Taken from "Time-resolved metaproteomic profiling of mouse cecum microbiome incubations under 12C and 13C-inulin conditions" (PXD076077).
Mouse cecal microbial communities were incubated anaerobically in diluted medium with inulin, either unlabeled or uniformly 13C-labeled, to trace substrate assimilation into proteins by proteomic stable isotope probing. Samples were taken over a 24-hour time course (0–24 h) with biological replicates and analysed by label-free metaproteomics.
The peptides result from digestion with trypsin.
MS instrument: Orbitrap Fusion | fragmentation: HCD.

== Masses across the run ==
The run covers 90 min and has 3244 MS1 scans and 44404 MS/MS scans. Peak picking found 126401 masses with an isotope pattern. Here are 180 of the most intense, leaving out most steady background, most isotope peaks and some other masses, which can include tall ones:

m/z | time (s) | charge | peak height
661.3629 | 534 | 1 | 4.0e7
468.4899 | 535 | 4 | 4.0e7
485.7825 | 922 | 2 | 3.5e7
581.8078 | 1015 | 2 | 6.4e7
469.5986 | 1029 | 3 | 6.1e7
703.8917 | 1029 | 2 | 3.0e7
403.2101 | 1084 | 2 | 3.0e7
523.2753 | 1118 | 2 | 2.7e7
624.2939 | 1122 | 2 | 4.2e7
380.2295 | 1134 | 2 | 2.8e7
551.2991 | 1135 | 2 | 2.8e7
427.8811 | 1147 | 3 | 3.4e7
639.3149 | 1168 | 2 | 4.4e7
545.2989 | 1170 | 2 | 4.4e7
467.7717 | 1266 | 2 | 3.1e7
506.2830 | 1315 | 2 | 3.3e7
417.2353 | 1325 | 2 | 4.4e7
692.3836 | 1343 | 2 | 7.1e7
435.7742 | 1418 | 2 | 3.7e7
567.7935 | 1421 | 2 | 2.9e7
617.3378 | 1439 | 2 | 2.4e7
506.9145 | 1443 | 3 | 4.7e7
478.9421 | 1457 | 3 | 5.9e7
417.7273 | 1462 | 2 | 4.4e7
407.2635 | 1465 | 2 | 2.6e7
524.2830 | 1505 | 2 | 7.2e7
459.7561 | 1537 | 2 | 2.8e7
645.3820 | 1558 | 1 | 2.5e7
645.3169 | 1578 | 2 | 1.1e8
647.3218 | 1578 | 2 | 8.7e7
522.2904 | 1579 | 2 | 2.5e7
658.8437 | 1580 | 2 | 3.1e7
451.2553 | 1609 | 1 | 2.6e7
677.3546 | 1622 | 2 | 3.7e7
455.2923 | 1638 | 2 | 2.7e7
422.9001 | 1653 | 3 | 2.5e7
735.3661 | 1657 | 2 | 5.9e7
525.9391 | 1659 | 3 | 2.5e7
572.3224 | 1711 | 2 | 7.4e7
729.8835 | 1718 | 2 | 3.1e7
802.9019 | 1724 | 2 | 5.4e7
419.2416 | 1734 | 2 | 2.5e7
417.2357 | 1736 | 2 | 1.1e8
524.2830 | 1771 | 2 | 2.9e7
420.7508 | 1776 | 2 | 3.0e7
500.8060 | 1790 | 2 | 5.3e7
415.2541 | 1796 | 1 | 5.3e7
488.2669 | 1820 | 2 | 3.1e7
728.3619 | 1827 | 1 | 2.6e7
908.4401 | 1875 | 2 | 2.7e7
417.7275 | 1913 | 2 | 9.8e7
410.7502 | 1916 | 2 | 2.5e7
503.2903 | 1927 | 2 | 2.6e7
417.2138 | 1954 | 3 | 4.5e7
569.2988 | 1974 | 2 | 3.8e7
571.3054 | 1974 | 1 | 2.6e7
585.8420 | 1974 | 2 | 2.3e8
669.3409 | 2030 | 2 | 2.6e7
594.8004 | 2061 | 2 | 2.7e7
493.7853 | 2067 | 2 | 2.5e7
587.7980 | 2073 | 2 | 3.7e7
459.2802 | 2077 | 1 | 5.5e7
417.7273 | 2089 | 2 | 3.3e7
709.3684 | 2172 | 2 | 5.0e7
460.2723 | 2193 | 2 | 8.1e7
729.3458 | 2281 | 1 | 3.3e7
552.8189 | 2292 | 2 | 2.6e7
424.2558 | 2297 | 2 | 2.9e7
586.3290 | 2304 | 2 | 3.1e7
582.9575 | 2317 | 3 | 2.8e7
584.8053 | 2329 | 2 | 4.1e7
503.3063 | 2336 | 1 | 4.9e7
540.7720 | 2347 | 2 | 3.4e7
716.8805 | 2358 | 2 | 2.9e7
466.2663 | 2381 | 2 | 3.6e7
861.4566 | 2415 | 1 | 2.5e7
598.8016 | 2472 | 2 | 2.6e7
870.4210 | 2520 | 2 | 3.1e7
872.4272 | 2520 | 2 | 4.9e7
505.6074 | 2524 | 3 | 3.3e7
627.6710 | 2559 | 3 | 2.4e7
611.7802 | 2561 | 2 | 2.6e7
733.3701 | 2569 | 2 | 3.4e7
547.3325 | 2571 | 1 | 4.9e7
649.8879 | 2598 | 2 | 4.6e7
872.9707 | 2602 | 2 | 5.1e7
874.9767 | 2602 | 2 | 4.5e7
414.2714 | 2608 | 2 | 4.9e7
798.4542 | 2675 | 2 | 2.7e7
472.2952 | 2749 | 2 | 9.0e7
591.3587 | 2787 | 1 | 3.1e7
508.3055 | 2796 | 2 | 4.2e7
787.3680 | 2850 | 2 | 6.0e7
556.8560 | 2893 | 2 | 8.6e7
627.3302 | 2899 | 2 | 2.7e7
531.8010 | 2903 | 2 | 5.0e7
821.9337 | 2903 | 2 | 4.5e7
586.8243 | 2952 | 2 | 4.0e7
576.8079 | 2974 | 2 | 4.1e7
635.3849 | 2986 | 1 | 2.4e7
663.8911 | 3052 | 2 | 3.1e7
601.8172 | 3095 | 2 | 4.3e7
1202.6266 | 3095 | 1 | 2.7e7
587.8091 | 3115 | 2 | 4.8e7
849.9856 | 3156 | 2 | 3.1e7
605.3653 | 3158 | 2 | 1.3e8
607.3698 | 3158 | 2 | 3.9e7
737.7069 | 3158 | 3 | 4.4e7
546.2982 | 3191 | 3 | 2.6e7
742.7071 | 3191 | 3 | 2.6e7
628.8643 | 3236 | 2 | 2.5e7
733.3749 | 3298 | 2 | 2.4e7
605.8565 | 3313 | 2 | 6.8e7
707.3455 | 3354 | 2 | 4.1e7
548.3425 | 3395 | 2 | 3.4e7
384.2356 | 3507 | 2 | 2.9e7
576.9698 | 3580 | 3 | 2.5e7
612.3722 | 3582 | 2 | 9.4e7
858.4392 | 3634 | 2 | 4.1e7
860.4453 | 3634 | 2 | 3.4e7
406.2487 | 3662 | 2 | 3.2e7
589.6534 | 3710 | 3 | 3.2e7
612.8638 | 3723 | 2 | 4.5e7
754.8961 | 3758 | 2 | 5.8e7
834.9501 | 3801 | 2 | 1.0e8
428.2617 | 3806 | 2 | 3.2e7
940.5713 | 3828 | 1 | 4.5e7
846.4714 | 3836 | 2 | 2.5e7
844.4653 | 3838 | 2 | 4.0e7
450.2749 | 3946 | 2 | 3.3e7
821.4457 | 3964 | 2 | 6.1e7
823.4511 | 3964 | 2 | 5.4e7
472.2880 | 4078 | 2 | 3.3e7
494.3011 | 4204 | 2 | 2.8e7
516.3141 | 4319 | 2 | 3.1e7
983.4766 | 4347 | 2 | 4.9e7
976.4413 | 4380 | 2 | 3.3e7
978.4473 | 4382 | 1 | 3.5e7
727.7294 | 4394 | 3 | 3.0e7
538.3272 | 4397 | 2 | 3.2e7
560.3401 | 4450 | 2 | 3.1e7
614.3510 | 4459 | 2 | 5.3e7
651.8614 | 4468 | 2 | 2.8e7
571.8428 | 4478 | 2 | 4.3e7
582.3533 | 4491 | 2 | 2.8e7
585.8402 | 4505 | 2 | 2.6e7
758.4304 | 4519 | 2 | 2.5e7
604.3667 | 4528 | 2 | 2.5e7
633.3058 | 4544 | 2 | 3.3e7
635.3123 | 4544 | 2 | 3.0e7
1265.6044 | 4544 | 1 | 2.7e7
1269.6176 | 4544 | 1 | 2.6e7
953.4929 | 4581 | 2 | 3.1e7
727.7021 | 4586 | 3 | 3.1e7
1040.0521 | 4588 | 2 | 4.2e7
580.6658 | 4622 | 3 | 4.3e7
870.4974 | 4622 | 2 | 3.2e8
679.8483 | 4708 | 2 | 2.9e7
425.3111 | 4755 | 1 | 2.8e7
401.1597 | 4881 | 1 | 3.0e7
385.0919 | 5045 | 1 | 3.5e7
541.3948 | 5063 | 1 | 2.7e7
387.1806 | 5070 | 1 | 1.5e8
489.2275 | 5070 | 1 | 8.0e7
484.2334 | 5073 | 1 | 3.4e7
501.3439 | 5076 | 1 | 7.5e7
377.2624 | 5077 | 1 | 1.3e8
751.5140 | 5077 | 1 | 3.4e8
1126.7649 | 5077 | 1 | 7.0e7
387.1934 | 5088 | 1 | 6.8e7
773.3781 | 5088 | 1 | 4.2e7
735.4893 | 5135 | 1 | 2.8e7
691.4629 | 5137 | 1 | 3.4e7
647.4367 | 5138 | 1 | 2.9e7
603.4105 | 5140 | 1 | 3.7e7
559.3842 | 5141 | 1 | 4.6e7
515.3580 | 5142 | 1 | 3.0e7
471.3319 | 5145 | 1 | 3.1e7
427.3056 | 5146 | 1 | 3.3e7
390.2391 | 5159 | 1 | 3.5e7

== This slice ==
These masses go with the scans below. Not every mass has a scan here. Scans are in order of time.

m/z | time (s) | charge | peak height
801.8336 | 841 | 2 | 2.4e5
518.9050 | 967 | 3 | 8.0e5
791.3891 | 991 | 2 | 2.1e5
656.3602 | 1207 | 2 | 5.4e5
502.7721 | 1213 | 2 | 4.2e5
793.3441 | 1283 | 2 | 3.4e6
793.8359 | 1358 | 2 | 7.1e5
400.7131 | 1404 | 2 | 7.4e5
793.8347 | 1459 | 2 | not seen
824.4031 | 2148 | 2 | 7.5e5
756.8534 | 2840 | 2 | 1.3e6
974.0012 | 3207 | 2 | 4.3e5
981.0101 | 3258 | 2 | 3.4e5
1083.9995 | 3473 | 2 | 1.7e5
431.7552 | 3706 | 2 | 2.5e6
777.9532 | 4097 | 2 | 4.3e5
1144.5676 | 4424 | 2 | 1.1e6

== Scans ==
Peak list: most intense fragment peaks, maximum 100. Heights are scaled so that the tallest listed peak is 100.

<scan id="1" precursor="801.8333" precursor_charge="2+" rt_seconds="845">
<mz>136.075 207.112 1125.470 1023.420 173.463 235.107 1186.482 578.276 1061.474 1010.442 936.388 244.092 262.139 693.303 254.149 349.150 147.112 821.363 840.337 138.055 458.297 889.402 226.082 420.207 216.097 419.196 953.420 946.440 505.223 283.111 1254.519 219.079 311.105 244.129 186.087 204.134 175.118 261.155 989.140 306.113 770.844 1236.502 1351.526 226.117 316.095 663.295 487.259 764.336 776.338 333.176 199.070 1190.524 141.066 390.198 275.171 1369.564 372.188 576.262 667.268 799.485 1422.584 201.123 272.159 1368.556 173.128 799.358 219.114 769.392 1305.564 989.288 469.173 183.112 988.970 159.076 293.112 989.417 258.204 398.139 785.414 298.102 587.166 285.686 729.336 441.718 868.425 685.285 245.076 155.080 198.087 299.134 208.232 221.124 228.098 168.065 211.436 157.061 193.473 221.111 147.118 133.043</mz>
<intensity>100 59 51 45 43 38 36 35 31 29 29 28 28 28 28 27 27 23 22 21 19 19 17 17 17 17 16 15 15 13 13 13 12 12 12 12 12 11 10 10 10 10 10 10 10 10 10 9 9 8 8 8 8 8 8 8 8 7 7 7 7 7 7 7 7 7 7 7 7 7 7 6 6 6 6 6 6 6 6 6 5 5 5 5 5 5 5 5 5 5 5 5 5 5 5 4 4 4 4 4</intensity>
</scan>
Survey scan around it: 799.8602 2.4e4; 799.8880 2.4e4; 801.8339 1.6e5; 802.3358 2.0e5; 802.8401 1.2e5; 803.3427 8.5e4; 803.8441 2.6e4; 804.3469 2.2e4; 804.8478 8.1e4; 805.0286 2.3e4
Leading candidate: YANEN[+0.9840]GLM[+15.9949]DGTSADK
Probability correct: 99%
Peaks accounted for: {"136.075": "immonium Y", "141.066": "int. GT-H2O", "147.112": "y1", "159.076": "int. GT", "186.087": "int. AN", "207.112": "a2", "216.097": "int. NE-CO", "226.082": "int. NE-H2O", "235.107": "b2", "244.092": "int. NE", "244.129": "y2-H2O", "245.076": "int. EN[+0.9840]", "262.139": "y2", "333.176": "y3", "349.150": "b3", "420.207": "y4", "578.276": "y6", "693.303": "y7", "776.338": "y8-CH4SO", "840.337": "y8", "936.388": "y9-NH3", "946.440": "y10-CH4SO", "953.420": "y9", "1010.442": "y10", "1061.474": "y11-CH4SO", "1125.470": "y11", "1236.502": "y12-H2O", "1254.519": "y12", "1351.526": "y13-NH3", "1368.556": "y13", "1369.564": "y13 isotope"}

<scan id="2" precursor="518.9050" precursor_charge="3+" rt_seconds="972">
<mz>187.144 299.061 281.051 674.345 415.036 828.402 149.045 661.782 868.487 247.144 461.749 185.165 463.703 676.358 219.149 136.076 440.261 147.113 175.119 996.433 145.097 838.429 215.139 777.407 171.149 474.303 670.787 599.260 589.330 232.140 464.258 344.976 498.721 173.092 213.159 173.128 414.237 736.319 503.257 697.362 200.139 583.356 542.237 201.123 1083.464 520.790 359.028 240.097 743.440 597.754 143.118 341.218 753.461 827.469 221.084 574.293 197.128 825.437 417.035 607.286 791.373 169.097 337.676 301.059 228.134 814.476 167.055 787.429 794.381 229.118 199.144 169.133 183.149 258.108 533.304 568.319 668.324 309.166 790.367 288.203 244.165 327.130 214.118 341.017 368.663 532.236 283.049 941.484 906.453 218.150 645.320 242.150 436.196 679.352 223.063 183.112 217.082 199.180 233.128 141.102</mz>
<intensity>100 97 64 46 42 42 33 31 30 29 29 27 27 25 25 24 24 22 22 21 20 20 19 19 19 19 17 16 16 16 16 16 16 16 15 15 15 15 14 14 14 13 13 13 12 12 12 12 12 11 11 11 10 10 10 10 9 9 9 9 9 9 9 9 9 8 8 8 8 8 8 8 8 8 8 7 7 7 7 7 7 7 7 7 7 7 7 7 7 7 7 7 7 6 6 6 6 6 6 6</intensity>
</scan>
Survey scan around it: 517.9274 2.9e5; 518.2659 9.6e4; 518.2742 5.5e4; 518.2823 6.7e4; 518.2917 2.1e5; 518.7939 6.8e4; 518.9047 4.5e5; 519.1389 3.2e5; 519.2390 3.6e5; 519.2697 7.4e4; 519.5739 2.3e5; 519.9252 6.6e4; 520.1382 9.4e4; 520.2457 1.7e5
Leading candidate: unknown

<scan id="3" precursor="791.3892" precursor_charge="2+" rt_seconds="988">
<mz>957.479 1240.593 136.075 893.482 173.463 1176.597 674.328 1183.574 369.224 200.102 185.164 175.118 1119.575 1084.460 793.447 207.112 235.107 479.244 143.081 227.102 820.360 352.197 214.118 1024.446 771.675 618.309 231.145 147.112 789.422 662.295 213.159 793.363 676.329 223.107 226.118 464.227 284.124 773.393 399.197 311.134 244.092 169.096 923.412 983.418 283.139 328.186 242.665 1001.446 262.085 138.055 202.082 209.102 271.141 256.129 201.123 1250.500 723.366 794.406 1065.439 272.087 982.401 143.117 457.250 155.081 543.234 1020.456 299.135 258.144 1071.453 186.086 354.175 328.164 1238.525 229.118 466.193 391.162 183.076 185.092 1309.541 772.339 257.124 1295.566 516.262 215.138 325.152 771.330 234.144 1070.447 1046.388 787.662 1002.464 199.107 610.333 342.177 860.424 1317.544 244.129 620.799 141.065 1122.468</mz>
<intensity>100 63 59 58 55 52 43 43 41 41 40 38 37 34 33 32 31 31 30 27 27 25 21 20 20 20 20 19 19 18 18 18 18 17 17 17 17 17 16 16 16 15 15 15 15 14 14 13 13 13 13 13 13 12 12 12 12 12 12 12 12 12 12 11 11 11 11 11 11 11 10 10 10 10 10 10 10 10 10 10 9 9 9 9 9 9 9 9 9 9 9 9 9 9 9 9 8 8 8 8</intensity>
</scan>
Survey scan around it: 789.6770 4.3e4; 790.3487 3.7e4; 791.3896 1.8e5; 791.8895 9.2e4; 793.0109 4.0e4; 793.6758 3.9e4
Leading candidate: AAAQGPEPSVGTM[+15.9949]PPR
Probability correct: 99%
Peaks accounted for: {"143.081": "b2", "175.118": "y1", "214.118": "b3", "226.118": "int. SVG-H2O", "244.129": "int. SVG", "257.124": "int. AQG", "258.144": "int. VGT", "271.141": "int. AAQ", "283.139": "int. QGP", "284.124": "int. GPE", "325.152": "b4-NH3", "342.177": "b4", "352.197": "y3-NH3", "354.175": "int. AQGP", "369.224": "y3", "399.197": "b5", "479.244": "y9 2+", "516.262": "y4", "610.333": "y6-CH4SO", "620.799": "y12 2+", "674.328": "y6", "773.393": "y7", "860.424": "y8", "893.482": "y9-CH4SO", "957.479": "y9", "1119.575": "y11-CH4SO", "1176.597": "y12-CH4SO", "1183.574": "y11", "1240.593": "y12"}

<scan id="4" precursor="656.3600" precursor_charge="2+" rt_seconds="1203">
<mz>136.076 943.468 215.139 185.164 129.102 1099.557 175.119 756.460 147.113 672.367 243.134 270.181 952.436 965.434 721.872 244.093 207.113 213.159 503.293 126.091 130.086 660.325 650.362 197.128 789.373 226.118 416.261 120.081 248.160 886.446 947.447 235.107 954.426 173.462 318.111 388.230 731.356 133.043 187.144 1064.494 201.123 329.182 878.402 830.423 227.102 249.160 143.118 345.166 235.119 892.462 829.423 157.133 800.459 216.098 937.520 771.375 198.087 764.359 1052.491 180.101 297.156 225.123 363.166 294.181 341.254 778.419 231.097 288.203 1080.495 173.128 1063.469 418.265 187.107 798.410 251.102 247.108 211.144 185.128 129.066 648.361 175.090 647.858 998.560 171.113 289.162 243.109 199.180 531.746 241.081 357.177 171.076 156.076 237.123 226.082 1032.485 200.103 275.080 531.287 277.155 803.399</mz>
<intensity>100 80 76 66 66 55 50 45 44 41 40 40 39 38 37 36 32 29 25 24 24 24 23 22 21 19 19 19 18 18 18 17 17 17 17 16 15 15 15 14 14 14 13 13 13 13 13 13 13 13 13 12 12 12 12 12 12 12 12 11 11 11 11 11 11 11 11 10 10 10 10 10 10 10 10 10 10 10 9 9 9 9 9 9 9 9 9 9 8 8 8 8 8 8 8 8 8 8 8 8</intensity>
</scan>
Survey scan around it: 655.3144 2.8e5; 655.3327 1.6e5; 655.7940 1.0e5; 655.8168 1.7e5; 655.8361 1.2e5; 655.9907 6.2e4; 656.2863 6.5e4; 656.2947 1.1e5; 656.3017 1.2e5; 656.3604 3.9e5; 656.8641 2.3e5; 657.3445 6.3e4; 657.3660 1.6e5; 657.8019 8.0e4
Leading candidate: VIGVGGGGNNVVNR
Probability correct: 99%
Peaks accounted for: {"175.119": "y1", "185.164": "a2", "213.159": "b2", "270.181": "b3", "289.162": "y2", "388.230": "y3", "829.423": "y8", "830.423": "y8 isotope", "886.446": "y9", "943.468": "y10", "1099.557": "y12"}

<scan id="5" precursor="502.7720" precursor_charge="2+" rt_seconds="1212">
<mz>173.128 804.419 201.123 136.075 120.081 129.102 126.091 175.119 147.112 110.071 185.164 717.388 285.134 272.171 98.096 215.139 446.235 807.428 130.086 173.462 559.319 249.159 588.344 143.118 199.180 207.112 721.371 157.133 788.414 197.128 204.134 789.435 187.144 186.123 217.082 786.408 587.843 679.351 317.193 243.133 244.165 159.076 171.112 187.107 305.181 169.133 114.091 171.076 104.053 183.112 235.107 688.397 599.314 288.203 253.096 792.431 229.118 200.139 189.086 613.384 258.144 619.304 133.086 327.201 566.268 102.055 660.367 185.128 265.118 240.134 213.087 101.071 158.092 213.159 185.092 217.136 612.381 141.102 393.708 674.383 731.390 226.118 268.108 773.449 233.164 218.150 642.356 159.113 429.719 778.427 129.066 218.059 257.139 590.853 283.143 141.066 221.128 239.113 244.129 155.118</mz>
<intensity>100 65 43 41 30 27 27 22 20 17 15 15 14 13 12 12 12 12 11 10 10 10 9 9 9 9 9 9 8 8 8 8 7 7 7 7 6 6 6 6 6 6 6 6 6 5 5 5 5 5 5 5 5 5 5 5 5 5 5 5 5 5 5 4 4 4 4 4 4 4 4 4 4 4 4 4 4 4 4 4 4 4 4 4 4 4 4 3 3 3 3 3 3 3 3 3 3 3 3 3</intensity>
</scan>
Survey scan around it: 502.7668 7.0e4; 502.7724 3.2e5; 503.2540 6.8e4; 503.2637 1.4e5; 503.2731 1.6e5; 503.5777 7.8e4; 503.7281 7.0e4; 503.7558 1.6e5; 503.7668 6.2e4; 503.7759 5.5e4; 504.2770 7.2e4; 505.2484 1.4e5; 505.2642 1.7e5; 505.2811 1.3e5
Leading candidate: SLSGTIEAAR
Probability correct: 99%
Peaks accounted for: {"102.055": "immonium E", "158.092": "y1-NH3", "173.128": "a2", "175.119": "y1", "183.112": "b2-H2O", "201.123": "b2", "240.134": "int. LSG-H2O", "258.144": "int. LSG", "317.193": "y3", "393.708": "y8-H2O 2+", "446.235": "y4", "642.356": "y6-H2O", "660.367": "y6", "717.388": "y7", "786.408": "y8-H2O", "804.419": "y8"}

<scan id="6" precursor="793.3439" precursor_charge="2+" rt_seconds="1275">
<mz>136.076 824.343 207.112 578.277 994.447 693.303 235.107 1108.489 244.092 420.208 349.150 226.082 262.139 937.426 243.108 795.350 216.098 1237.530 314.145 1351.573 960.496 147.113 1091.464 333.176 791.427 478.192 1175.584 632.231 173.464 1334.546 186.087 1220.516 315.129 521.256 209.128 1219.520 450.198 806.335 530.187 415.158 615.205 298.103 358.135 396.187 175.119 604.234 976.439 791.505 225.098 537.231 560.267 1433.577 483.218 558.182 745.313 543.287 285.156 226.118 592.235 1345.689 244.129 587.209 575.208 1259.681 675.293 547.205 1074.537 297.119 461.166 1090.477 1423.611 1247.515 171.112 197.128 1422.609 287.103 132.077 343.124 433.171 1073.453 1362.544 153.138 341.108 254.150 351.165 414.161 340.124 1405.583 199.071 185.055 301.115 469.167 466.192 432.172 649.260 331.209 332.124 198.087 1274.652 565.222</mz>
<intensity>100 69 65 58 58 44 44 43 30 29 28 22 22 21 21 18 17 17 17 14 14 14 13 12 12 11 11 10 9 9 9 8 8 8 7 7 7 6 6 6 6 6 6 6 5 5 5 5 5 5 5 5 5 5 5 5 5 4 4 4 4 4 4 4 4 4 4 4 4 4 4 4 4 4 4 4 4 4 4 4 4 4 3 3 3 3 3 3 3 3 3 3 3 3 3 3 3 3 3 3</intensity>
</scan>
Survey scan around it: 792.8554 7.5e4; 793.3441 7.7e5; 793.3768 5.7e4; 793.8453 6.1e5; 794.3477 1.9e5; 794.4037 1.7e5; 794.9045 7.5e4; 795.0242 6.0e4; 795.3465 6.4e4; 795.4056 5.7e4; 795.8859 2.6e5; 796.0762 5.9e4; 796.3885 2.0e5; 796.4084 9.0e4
Relative to scan 1, this peptide measures about 16.98 Da lighter. Shared peaks include scan 1's b2, b3, y1, y2, y3, y4, y6 and y7. Moved by the same mass: that scan's y11 to 1108.489, y12 to 1237.530, y13 to 1351.573.
Leading candidate: YANENGLMDGTSADK
Probability correct: 99%
Peaks accounted for: {"136.076": "immonium Y", "147.113": "y1", "171.112": "int. GL", "186.087": "int. AN", "207.112": "a2", "216.098": "int. NE-CO", "226.082": "int. NE-H2O", "235.107": "b2", "244.092": "int. NE", "244.129": "y2-H2O", "262.139": "y2", "285.156": "int. NGL", "297.119": "int. ANE-H2O", "301.115": "int. ENG", "315.129": "int. ANE", "332.124": "b3-NH3", "333.176": "y3", "340.124": "int. NEN-H2O", "349.150": "b3", "358.135": "int. NEN", "415.158": "int. NENG", "420.208": "y4", "450.198": "a4", "461.166": "b4-NH3", "478.192": "b4", "521.256": "y5", "560.267": "y6-H2O", "575.208": "b5-NH3", "578.277": "y6", "592.235": "b5", "632.231": "b6-NH3", "649.260": "b6", "675.293": "y7-H2O", "693.303": "y7", "745.313": "b7-NH3", "806.335": "y8-H2O", "824.343": "y8", "937.426": "y9", "976.439": "y10-H2O", "994.447": "y10", "1090.477": "y11-H2O", "1091.464": "y11-NH3", "1108.489": "y11", "1219.520": "y12-H2O", "1220.516": "y12-NH3", "1237.530": "y12", "1334.546": "y13-NH3", "1351.573": "y13", "1405.583": "y14-NH3", "1422.609": "y14", "1423.611": "y14 isotope"}

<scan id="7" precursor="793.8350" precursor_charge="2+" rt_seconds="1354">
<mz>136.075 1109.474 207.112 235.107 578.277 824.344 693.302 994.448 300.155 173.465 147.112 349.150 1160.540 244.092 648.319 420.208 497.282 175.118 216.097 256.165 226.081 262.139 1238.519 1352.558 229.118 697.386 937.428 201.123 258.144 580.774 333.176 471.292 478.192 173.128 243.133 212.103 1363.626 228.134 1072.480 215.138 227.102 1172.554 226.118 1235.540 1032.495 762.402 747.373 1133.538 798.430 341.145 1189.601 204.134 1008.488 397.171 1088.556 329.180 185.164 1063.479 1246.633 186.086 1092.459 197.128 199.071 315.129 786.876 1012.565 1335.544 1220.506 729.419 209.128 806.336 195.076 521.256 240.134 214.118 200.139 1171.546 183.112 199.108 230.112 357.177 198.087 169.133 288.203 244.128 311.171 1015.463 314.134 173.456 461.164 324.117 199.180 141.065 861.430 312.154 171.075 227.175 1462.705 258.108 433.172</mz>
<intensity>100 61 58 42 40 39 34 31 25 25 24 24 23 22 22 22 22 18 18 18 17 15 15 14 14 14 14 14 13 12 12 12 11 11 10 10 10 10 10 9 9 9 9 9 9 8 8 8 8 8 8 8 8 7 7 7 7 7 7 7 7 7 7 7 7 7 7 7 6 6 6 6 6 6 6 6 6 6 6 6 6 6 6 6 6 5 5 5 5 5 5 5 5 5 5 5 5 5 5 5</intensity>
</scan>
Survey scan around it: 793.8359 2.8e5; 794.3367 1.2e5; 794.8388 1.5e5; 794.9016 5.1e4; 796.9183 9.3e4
Against scan 6, this peptide measures about 0.98 Da heavier. Shared peaks include scan 6's y3, y4, y5, y6, y7, y8, y9 and y10. Moved by the same mass: that scan's y11 to 1109.474, y12 to 1238.519, y13 to 1352.558.
Leading candidate: YANEN[+0.9840]GLMDGTSADK
Probability correct: 99%
Peaks accounted for: {"136.075": "immonium Y", "147.112": "y1", "186.086": "int. AN", "207.112": "a2", "216.097": "int. NE-CO", "226.081": "int. NE-H2O", "235.107": "b2", "244.092": "int. NE", "244.128": "y2-H2O", "262.139": "y2", "315.129": "int. ANE", "333.176": "y3", "349.150": "b3", "420.208": "y4", "461.164": "b4-NH3", "478.192": "b4", "521.256": "y5", "578.277": "y6", "693.302": "y7", "806.336": "y8-H2O", "824.344": "y8", "937.428": "y9", "994.448": "y10", "1109.474": "y11", "1220.506": "y12-H2O", "1238.519": "y12", "1335.544": "y13-NH3", "1352.558": "y13"}

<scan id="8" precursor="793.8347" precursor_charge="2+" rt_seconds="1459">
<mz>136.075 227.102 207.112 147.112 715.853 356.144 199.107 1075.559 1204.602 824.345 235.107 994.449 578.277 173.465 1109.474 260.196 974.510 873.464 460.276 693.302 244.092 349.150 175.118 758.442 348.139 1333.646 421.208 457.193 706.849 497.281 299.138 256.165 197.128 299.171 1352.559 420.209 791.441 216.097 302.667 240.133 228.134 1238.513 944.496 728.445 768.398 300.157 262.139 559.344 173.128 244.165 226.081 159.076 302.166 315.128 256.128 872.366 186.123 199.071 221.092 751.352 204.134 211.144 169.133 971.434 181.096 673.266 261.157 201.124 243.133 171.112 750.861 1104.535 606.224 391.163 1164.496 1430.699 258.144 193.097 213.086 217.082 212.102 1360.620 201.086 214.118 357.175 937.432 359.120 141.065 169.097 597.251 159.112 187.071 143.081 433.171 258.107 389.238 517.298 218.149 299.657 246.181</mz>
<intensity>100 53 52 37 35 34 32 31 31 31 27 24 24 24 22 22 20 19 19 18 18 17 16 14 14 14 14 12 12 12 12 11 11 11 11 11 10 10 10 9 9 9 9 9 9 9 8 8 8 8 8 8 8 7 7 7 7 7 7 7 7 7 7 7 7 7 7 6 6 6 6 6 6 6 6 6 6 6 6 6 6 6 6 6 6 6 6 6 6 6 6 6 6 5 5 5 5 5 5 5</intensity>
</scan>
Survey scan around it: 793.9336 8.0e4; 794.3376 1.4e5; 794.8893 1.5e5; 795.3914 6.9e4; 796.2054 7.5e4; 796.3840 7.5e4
Same precursor as scan 7, but 2 min later. The peaks in common include scan 7's y6, y7, y8, y9, y10, y11, y12 and y13.
Leading candidate: YANEN[+0.9840]GLMDGTSADK
Probability correct: 99%
Peaks accounted for: {"136.075": "immonium Y", "147.112": "y1", "207.112": "a2", "235.107": "b2", "262.139": "y2", "315.128": "int. ANE", "349.150": "b3", "359.120": "int. NEN[+0.9840]", "420.209": "y4", "578.277": "y6", "693.302": "y7", "824.345": "y8", "937.432": "y9", "994.449": "y10", "1109.474": "y11", "1238.513": "y12", "1352.559": "y13"}

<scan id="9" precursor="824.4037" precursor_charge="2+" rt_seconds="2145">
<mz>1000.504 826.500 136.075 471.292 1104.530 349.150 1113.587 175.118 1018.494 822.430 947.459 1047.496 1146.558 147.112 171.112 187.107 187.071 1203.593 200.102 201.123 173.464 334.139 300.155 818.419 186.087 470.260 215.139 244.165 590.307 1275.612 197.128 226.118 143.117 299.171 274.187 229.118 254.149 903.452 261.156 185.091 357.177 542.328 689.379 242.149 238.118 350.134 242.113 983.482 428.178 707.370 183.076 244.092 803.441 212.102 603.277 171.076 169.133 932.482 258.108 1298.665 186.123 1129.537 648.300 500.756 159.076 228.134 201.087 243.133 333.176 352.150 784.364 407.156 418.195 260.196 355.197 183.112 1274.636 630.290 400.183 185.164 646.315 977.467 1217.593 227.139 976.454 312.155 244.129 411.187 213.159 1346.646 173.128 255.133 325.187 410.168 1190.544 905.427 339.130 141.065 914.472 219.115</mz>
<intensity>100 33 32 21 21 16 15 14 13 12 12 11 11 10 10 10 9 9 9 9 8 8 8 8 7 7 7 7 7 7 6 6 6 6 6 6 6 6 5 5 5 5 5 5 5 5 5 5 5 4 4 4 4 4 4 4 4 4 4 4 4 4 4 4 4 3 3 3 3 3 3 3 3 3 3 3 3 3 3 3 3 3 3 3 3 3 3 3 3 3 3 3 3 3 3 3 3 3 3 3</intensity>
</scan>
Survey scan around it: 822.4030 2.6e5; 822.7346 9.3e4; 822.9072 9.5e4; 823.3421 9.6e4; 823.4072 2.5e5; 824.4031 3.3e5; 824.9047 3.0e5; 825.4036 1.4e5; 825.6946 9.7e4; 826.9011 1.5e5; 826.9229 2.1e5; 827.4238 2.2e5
Leading candidate: GEYGQLPGTVNEEVR
Probability correct: 99%
Peaks accounted for: {"136.075": "immonium Y", "159.076": "a2", "175.118": "y1", "187.071": "b2", "274.187": "y2", "299.171": "int. GQL", "349.150": "int. YGQ", "350.134": "b3", "355.197": "int. PGTV", "407.156": "b4", "500.756": "y9 2+", "630.290": "b6-H2O", "646.315": "y5", "648.300": "b6", "784.364": "b8-H2O", "903.452": "y8", "983.482": "y9-NH3", "1000.504": "y9", "1113.587": "y10", "1298.665": "y12"}
Likely interfering peptide: GESTAVGDEGGFAPNLK/2 at m/z 824.89, with y1 147.112, y2 260.196, y4 471.292, y5 542.328, y8 803.441, y9 932.482, y11 1104.530, y12 1203.593, y13 1274.636

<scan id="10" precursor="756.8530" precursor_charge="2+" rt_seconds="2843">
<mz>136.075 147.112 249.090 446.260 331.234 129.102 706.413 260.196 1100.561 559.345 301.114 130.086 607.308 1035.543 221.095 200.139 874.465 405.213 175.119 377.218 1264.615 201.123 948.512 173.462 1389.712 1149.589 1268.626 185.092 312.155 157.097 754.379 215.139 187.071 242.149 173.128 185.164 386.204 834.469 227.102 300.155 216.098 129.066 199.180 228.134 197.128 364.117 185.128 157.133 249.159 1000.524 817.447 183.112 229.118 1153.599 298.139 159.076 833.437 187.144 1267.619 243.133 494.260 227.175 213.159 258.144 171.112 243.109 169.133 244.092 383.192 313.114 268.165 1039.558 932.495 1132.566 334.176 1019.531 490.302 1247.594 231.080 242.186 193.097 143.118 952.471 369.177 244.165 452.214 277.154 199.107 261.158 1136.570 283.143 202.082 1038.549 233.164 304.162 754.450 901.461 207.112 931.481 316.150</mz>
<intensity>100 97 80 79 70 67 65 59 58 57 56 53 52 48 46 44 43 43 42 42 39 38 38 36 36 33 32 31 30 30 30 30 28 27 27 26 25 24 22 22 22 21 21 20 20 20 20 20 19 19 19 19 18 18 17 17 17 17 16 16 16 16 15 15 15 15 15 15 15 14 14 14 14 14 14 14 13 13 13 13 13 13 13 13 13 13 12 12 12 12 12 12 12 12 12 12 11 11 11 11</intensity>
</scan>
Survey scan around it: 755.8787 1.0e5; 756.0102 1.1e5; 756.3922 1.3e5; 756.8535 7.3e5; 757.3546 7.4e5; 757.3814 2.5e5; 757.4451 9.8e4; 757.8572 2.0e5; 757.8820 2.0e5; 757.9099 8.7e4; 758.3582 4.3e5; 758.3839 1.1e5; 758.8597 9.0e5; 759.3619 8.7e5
Leading candidate: M[+15.9949]TDNSNQFLDALK
Probability correct: 99%
Peaks accounted for: {"129.102": "y1-H2O", "130.086": "y1-NH3", "147.112": "y1", "185.092": "b2-CH4SO", "221.095": "a2", "231.080": "b2-H2O", "242.186": "y2-H2O", "249.090": "b2", "260.196": "y2", "300.155": "int. LDA", "331.234": "y3", "364.117": "b3", "446.260": "y4", "559.345": "y5", "706.413": "y6", "817.447": "y7-NH3", "834.469": "y7", "931.481": "y8-NH3", "948.512": "y8", "1035.543": "y9", "1132.566": "y10-NH3", "1149.589": "y10", "1247.594": "y11-NH3", "1264.615": "y11"}
Likely interfering peptide: GENIPEPGIPESFK/2 at m/z 757.38, with b2 187.071, b3 301.114, y5 607.308, y8 874.465, y10 1100.561

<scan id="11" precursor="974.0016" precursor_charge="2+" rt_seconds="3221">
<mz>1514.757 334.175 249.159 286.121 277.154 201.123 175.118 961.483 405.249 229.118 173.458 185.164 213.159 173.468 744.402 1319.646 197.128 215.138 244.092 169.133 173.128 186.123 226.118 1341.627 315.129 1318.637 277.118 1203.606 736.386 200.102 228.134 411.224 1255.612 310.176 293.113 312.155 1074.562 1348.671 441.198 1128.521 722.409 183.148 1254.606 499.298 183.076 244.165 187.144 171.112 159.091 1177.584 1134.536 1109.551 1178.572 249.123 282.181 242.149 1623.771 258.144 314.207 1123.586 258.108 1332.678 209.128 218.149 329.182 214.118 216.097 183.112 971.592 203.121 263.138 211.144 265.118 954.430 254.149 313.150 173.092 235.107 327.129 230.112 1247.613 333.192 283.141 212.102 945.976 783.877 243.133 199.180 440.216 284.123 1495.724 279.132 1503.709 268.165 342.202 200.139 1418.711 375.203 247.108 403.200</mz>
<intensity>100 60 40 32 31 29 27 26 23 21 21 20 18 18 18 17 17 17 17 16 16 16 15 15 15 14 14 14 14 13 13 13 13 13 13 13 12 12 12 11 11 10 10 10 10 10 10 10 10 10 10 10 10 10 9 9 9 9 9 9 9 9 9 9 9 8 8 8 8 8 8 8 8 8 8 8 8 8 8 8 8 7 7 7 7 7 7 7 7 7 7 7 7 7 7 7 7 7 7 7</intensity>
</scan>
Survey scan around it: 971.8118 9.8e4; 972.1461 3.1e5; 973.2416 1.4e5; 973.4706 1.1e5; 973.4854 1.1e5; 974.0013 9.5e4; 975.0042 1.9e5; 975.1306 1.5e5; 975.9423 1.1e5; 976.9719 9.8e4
Leading candidate: YIGVPVDEIGYNQPAGVR
Probability correct: 99%
Peaks accounted for: {"175.118": "y1", "226.118": "int. PAG", "228.134": "int. AGV", "249.159": "a2", "254.149": "int. GVP", "277.154": "b2", "312.155": "int. PVD", "334.175": "b3", "411.224": "int. VPVD", "441.198": "int. PVDE", "499.298": "y5", "961.483": "y9", "1074.562": "y10", "1203.606": "y11", "1318.637": "y12", "1319.646": "y12 isotope", "1514.757": "y14"}

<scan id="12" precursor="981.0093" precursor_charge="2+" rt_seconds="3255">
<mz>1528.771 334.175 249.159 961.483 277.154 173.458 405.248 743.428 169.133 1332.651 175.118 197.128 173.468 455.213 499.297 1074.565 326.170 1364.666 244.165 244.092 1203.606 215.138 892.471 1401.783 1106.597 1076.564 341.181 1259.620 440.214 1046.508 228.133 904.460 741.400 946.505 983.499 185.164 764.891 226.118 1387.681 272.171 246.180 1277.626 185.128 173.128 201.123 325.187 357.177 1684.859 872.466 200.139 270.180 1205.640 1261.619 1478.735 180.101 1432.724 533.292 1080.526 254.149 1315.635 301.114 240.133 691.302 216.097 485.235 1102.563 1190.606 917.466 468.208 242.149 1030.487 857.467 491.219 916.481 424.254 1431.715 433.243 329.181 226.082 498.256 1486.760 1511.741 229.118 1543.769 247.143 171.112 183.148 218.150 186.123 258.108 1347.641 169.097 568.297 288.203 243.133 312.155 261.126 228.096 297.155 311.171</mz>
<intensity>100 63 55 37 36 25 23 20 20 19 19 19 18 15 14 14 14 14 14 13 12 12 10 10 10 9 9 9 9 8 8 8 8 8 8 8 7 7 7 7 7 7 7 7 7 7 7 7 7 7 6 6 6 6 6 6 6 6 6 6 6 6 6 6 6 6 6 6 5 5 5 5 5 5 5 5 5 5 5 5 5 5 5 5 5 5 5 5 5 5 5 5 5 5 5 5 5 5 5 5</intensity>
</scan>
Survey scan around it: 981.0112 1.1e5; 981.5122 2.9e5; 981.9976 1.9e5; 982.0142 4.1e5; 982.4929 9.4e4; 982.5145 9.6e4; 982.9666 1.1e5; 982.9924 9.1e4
Leading candidate: no peptide assigned

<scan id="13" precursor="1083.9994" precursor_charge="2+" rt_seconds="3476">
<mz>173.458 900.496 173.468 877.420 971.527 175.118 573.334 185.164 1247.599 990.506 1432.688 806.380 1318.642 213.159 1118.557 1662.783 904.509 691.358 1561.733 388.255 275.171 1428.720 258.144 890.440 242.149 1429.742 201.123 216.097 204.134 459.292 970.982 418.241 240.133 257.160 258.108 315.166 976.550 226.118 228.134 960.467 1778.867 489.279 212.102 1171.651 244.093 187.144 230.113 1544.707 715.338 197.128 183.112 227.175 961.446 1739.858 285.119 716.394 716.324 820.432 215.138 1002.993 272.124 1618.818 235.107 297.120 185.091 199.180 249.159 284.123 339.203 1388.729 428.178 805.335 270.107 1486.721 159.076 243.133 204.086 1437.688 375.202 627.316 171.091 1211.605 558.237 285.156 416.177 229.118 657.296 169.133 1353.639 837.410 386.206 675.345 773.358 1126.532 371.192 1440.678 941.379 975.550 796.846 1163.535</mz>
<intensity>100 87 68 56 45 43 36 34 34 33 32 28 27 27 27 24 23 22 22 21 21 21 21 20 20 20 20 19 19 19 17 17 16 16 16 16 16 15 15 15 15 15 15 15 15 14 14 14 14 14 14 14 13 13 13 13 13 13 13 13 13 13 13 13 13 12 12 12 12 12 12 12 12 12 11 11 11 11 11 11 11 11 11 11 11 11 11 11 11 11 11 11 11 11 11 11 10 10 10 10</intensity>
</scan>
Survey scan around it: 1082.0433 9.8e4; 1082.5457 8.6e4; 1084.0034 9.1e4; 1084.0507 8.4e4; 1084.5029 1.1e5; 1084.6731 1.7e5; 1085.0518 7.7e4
Leading candidate: ASSSTATENAEQIADAMAATAR
Probability correct: 99%
Peaks accounted for: {"159.076": "b2", "175.118": "y1", "258.108": "int. ADA", "315.166": "int. AATA", "371.192": "int. EQI", "416.177": "b5-H2O", "418.241": "y4", "489.279": "y5", "691.358": "y7", "806.380": "y8", "877.420": "y9", "961.446": "y19 2+", "990.506": "y10", "1118.557": "y11", "1247.599": "y12", "1318.642": "y13", "1432.688": "y14", "1544.707": "y15-NH3", "1561.733": "y15", "1662.783": "y16"}

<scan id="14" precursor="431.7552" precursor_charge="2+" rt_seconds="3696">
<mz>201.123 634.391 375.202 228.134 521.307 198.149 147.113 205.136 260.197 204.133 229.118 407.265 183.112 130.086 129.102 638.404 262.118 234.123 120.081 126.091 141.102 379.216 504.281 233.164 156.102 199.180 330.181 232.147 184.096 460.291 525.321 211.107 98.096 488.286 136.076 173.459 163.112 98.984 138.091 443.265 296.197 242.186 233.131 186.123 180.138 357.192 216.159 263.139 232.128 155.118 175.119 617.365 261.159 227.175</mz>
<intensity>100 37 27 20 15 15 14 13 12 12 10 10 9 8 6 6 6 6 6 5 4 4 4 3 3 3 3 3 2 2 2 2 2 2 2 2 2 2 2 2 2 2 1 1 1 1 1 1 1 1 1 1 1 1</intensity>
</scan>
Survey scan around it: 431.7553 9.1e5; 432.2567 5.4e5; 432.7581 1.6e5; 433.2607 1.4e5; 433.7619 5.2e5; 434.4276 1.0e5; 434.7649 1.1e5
Leading candidate: DLLNFIK
Probability correct: 75%
Other contenders: EVINFIK (confidence 20%)
The fragments do not clearly separate these candidates.
Peaks accounted for (top candidate): {"120.081": "immonium F", "129.102": "y1-H2O", "130.086": "y1-NH3", "147.113": "y1", "199.180": "int. LL-CO", "201.123": "a2", "211.107": "b2-H2O", "227.175": "int. LL", "228.134": "int. LN", "229.118": "b2", "234.123": "int. NF-CO", "242.186": "y2-H2O", "260.197": "y2", "261.159": "y4 2+", "262.118": "int. NF", "375.202": "int. LNF", "407.265": "y3", "488.286": "int. LLNF", "504.281": "y4-NH3", "521.307": "y4", "617.365": "y5-NH3", "634.391": "y5"}

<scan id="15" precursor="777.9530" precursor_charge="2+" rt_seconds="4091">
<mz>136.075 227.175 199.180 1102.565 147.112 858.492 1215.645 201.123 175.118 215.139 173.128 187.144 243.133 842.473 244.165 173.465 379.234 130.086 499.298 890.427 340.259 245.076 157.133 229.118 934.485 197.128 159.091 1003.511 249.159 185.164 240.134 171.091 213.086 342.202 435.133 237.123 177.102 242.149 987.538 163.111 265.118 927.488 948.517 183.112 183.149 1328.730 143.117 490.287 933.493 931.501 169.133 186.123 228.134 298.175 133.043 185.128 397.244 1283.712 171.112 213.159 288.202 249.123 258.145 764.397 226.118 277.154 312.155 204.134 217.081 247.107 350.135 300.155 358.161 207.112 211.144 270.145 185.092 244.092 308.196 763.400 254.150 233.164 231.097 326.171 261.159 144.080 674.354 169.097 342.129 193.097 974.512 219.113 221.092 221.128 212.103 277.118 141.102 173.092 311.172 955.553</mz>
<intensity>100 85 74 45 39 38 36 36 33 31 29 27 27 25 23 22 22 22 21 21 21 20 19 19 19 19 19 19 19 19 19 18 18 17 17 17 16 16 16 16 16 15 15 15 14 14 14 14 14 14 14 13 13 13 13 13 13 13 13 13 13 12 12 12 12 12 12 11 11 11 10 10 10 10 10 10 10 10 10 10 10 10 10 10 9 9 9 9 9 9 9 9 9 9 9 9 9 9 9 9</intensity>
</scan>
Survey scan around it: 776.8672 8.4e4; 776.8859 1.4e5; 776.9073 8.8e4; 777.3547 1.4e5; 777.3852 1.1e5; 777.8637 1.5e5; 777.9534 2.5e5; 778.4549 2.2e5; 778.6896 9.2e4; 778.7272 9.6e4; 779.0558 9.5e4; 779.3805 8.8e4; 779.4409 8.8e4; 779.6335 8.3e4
Leading candidate: LLILDEPTAVLTEK
Probability correct: 99%
Peaks accounted for: {"130.086": "y1-NH3", "147.112": "y1", "199.180": "a2", "227.175": "b2", "258.145": "y2-H2O", "270.145": "int. PTA", "340.259": "b3", "342.129": "int. DEP", "342.202": "int. ILD", "358.161": "int. LDE", "490.287": "y4", "858.492": "y8", "987.538": "y9", "1102.565": "y10", "1215.645": "y11", "1328.730": "y12"}

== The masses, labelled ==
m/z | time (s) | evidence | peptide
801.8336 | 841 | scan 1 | YANEN[+0.9840]GLM[+15.9949]DGTSADK
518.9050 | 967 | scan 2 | unlabelled
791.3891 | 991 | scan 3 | AAAQGPEPSVGTM[+15.9949]PPR
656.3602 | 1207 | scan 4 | VIGVGGGGNNVVNR
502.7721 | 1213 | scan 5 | SLSGTIEAAR
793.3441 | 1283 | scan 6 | YANENGLMDGTSADK
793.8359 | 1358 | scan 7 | YANEN[+0.9840]GLMDGTSADK
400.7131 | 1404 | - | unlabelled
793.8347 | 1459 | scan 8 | YANEN[+0.9840]GLMDGTSADK
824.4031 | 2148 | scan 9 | GEYGQLPGTVNEEVR
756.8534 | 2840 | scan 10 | M[+15.9949]TDNSNQFLDALK
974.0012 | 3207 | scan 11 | YIGVPVDEIGYNQPAGVR
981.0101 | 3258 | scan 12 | unlabelled
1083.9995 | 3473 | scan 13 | ASSSTATENAEQIADAMAATAR
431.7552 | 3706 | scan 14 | DLLNFIK (uncertain)
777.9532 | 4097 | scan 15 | LLILDEPTAVLTEK
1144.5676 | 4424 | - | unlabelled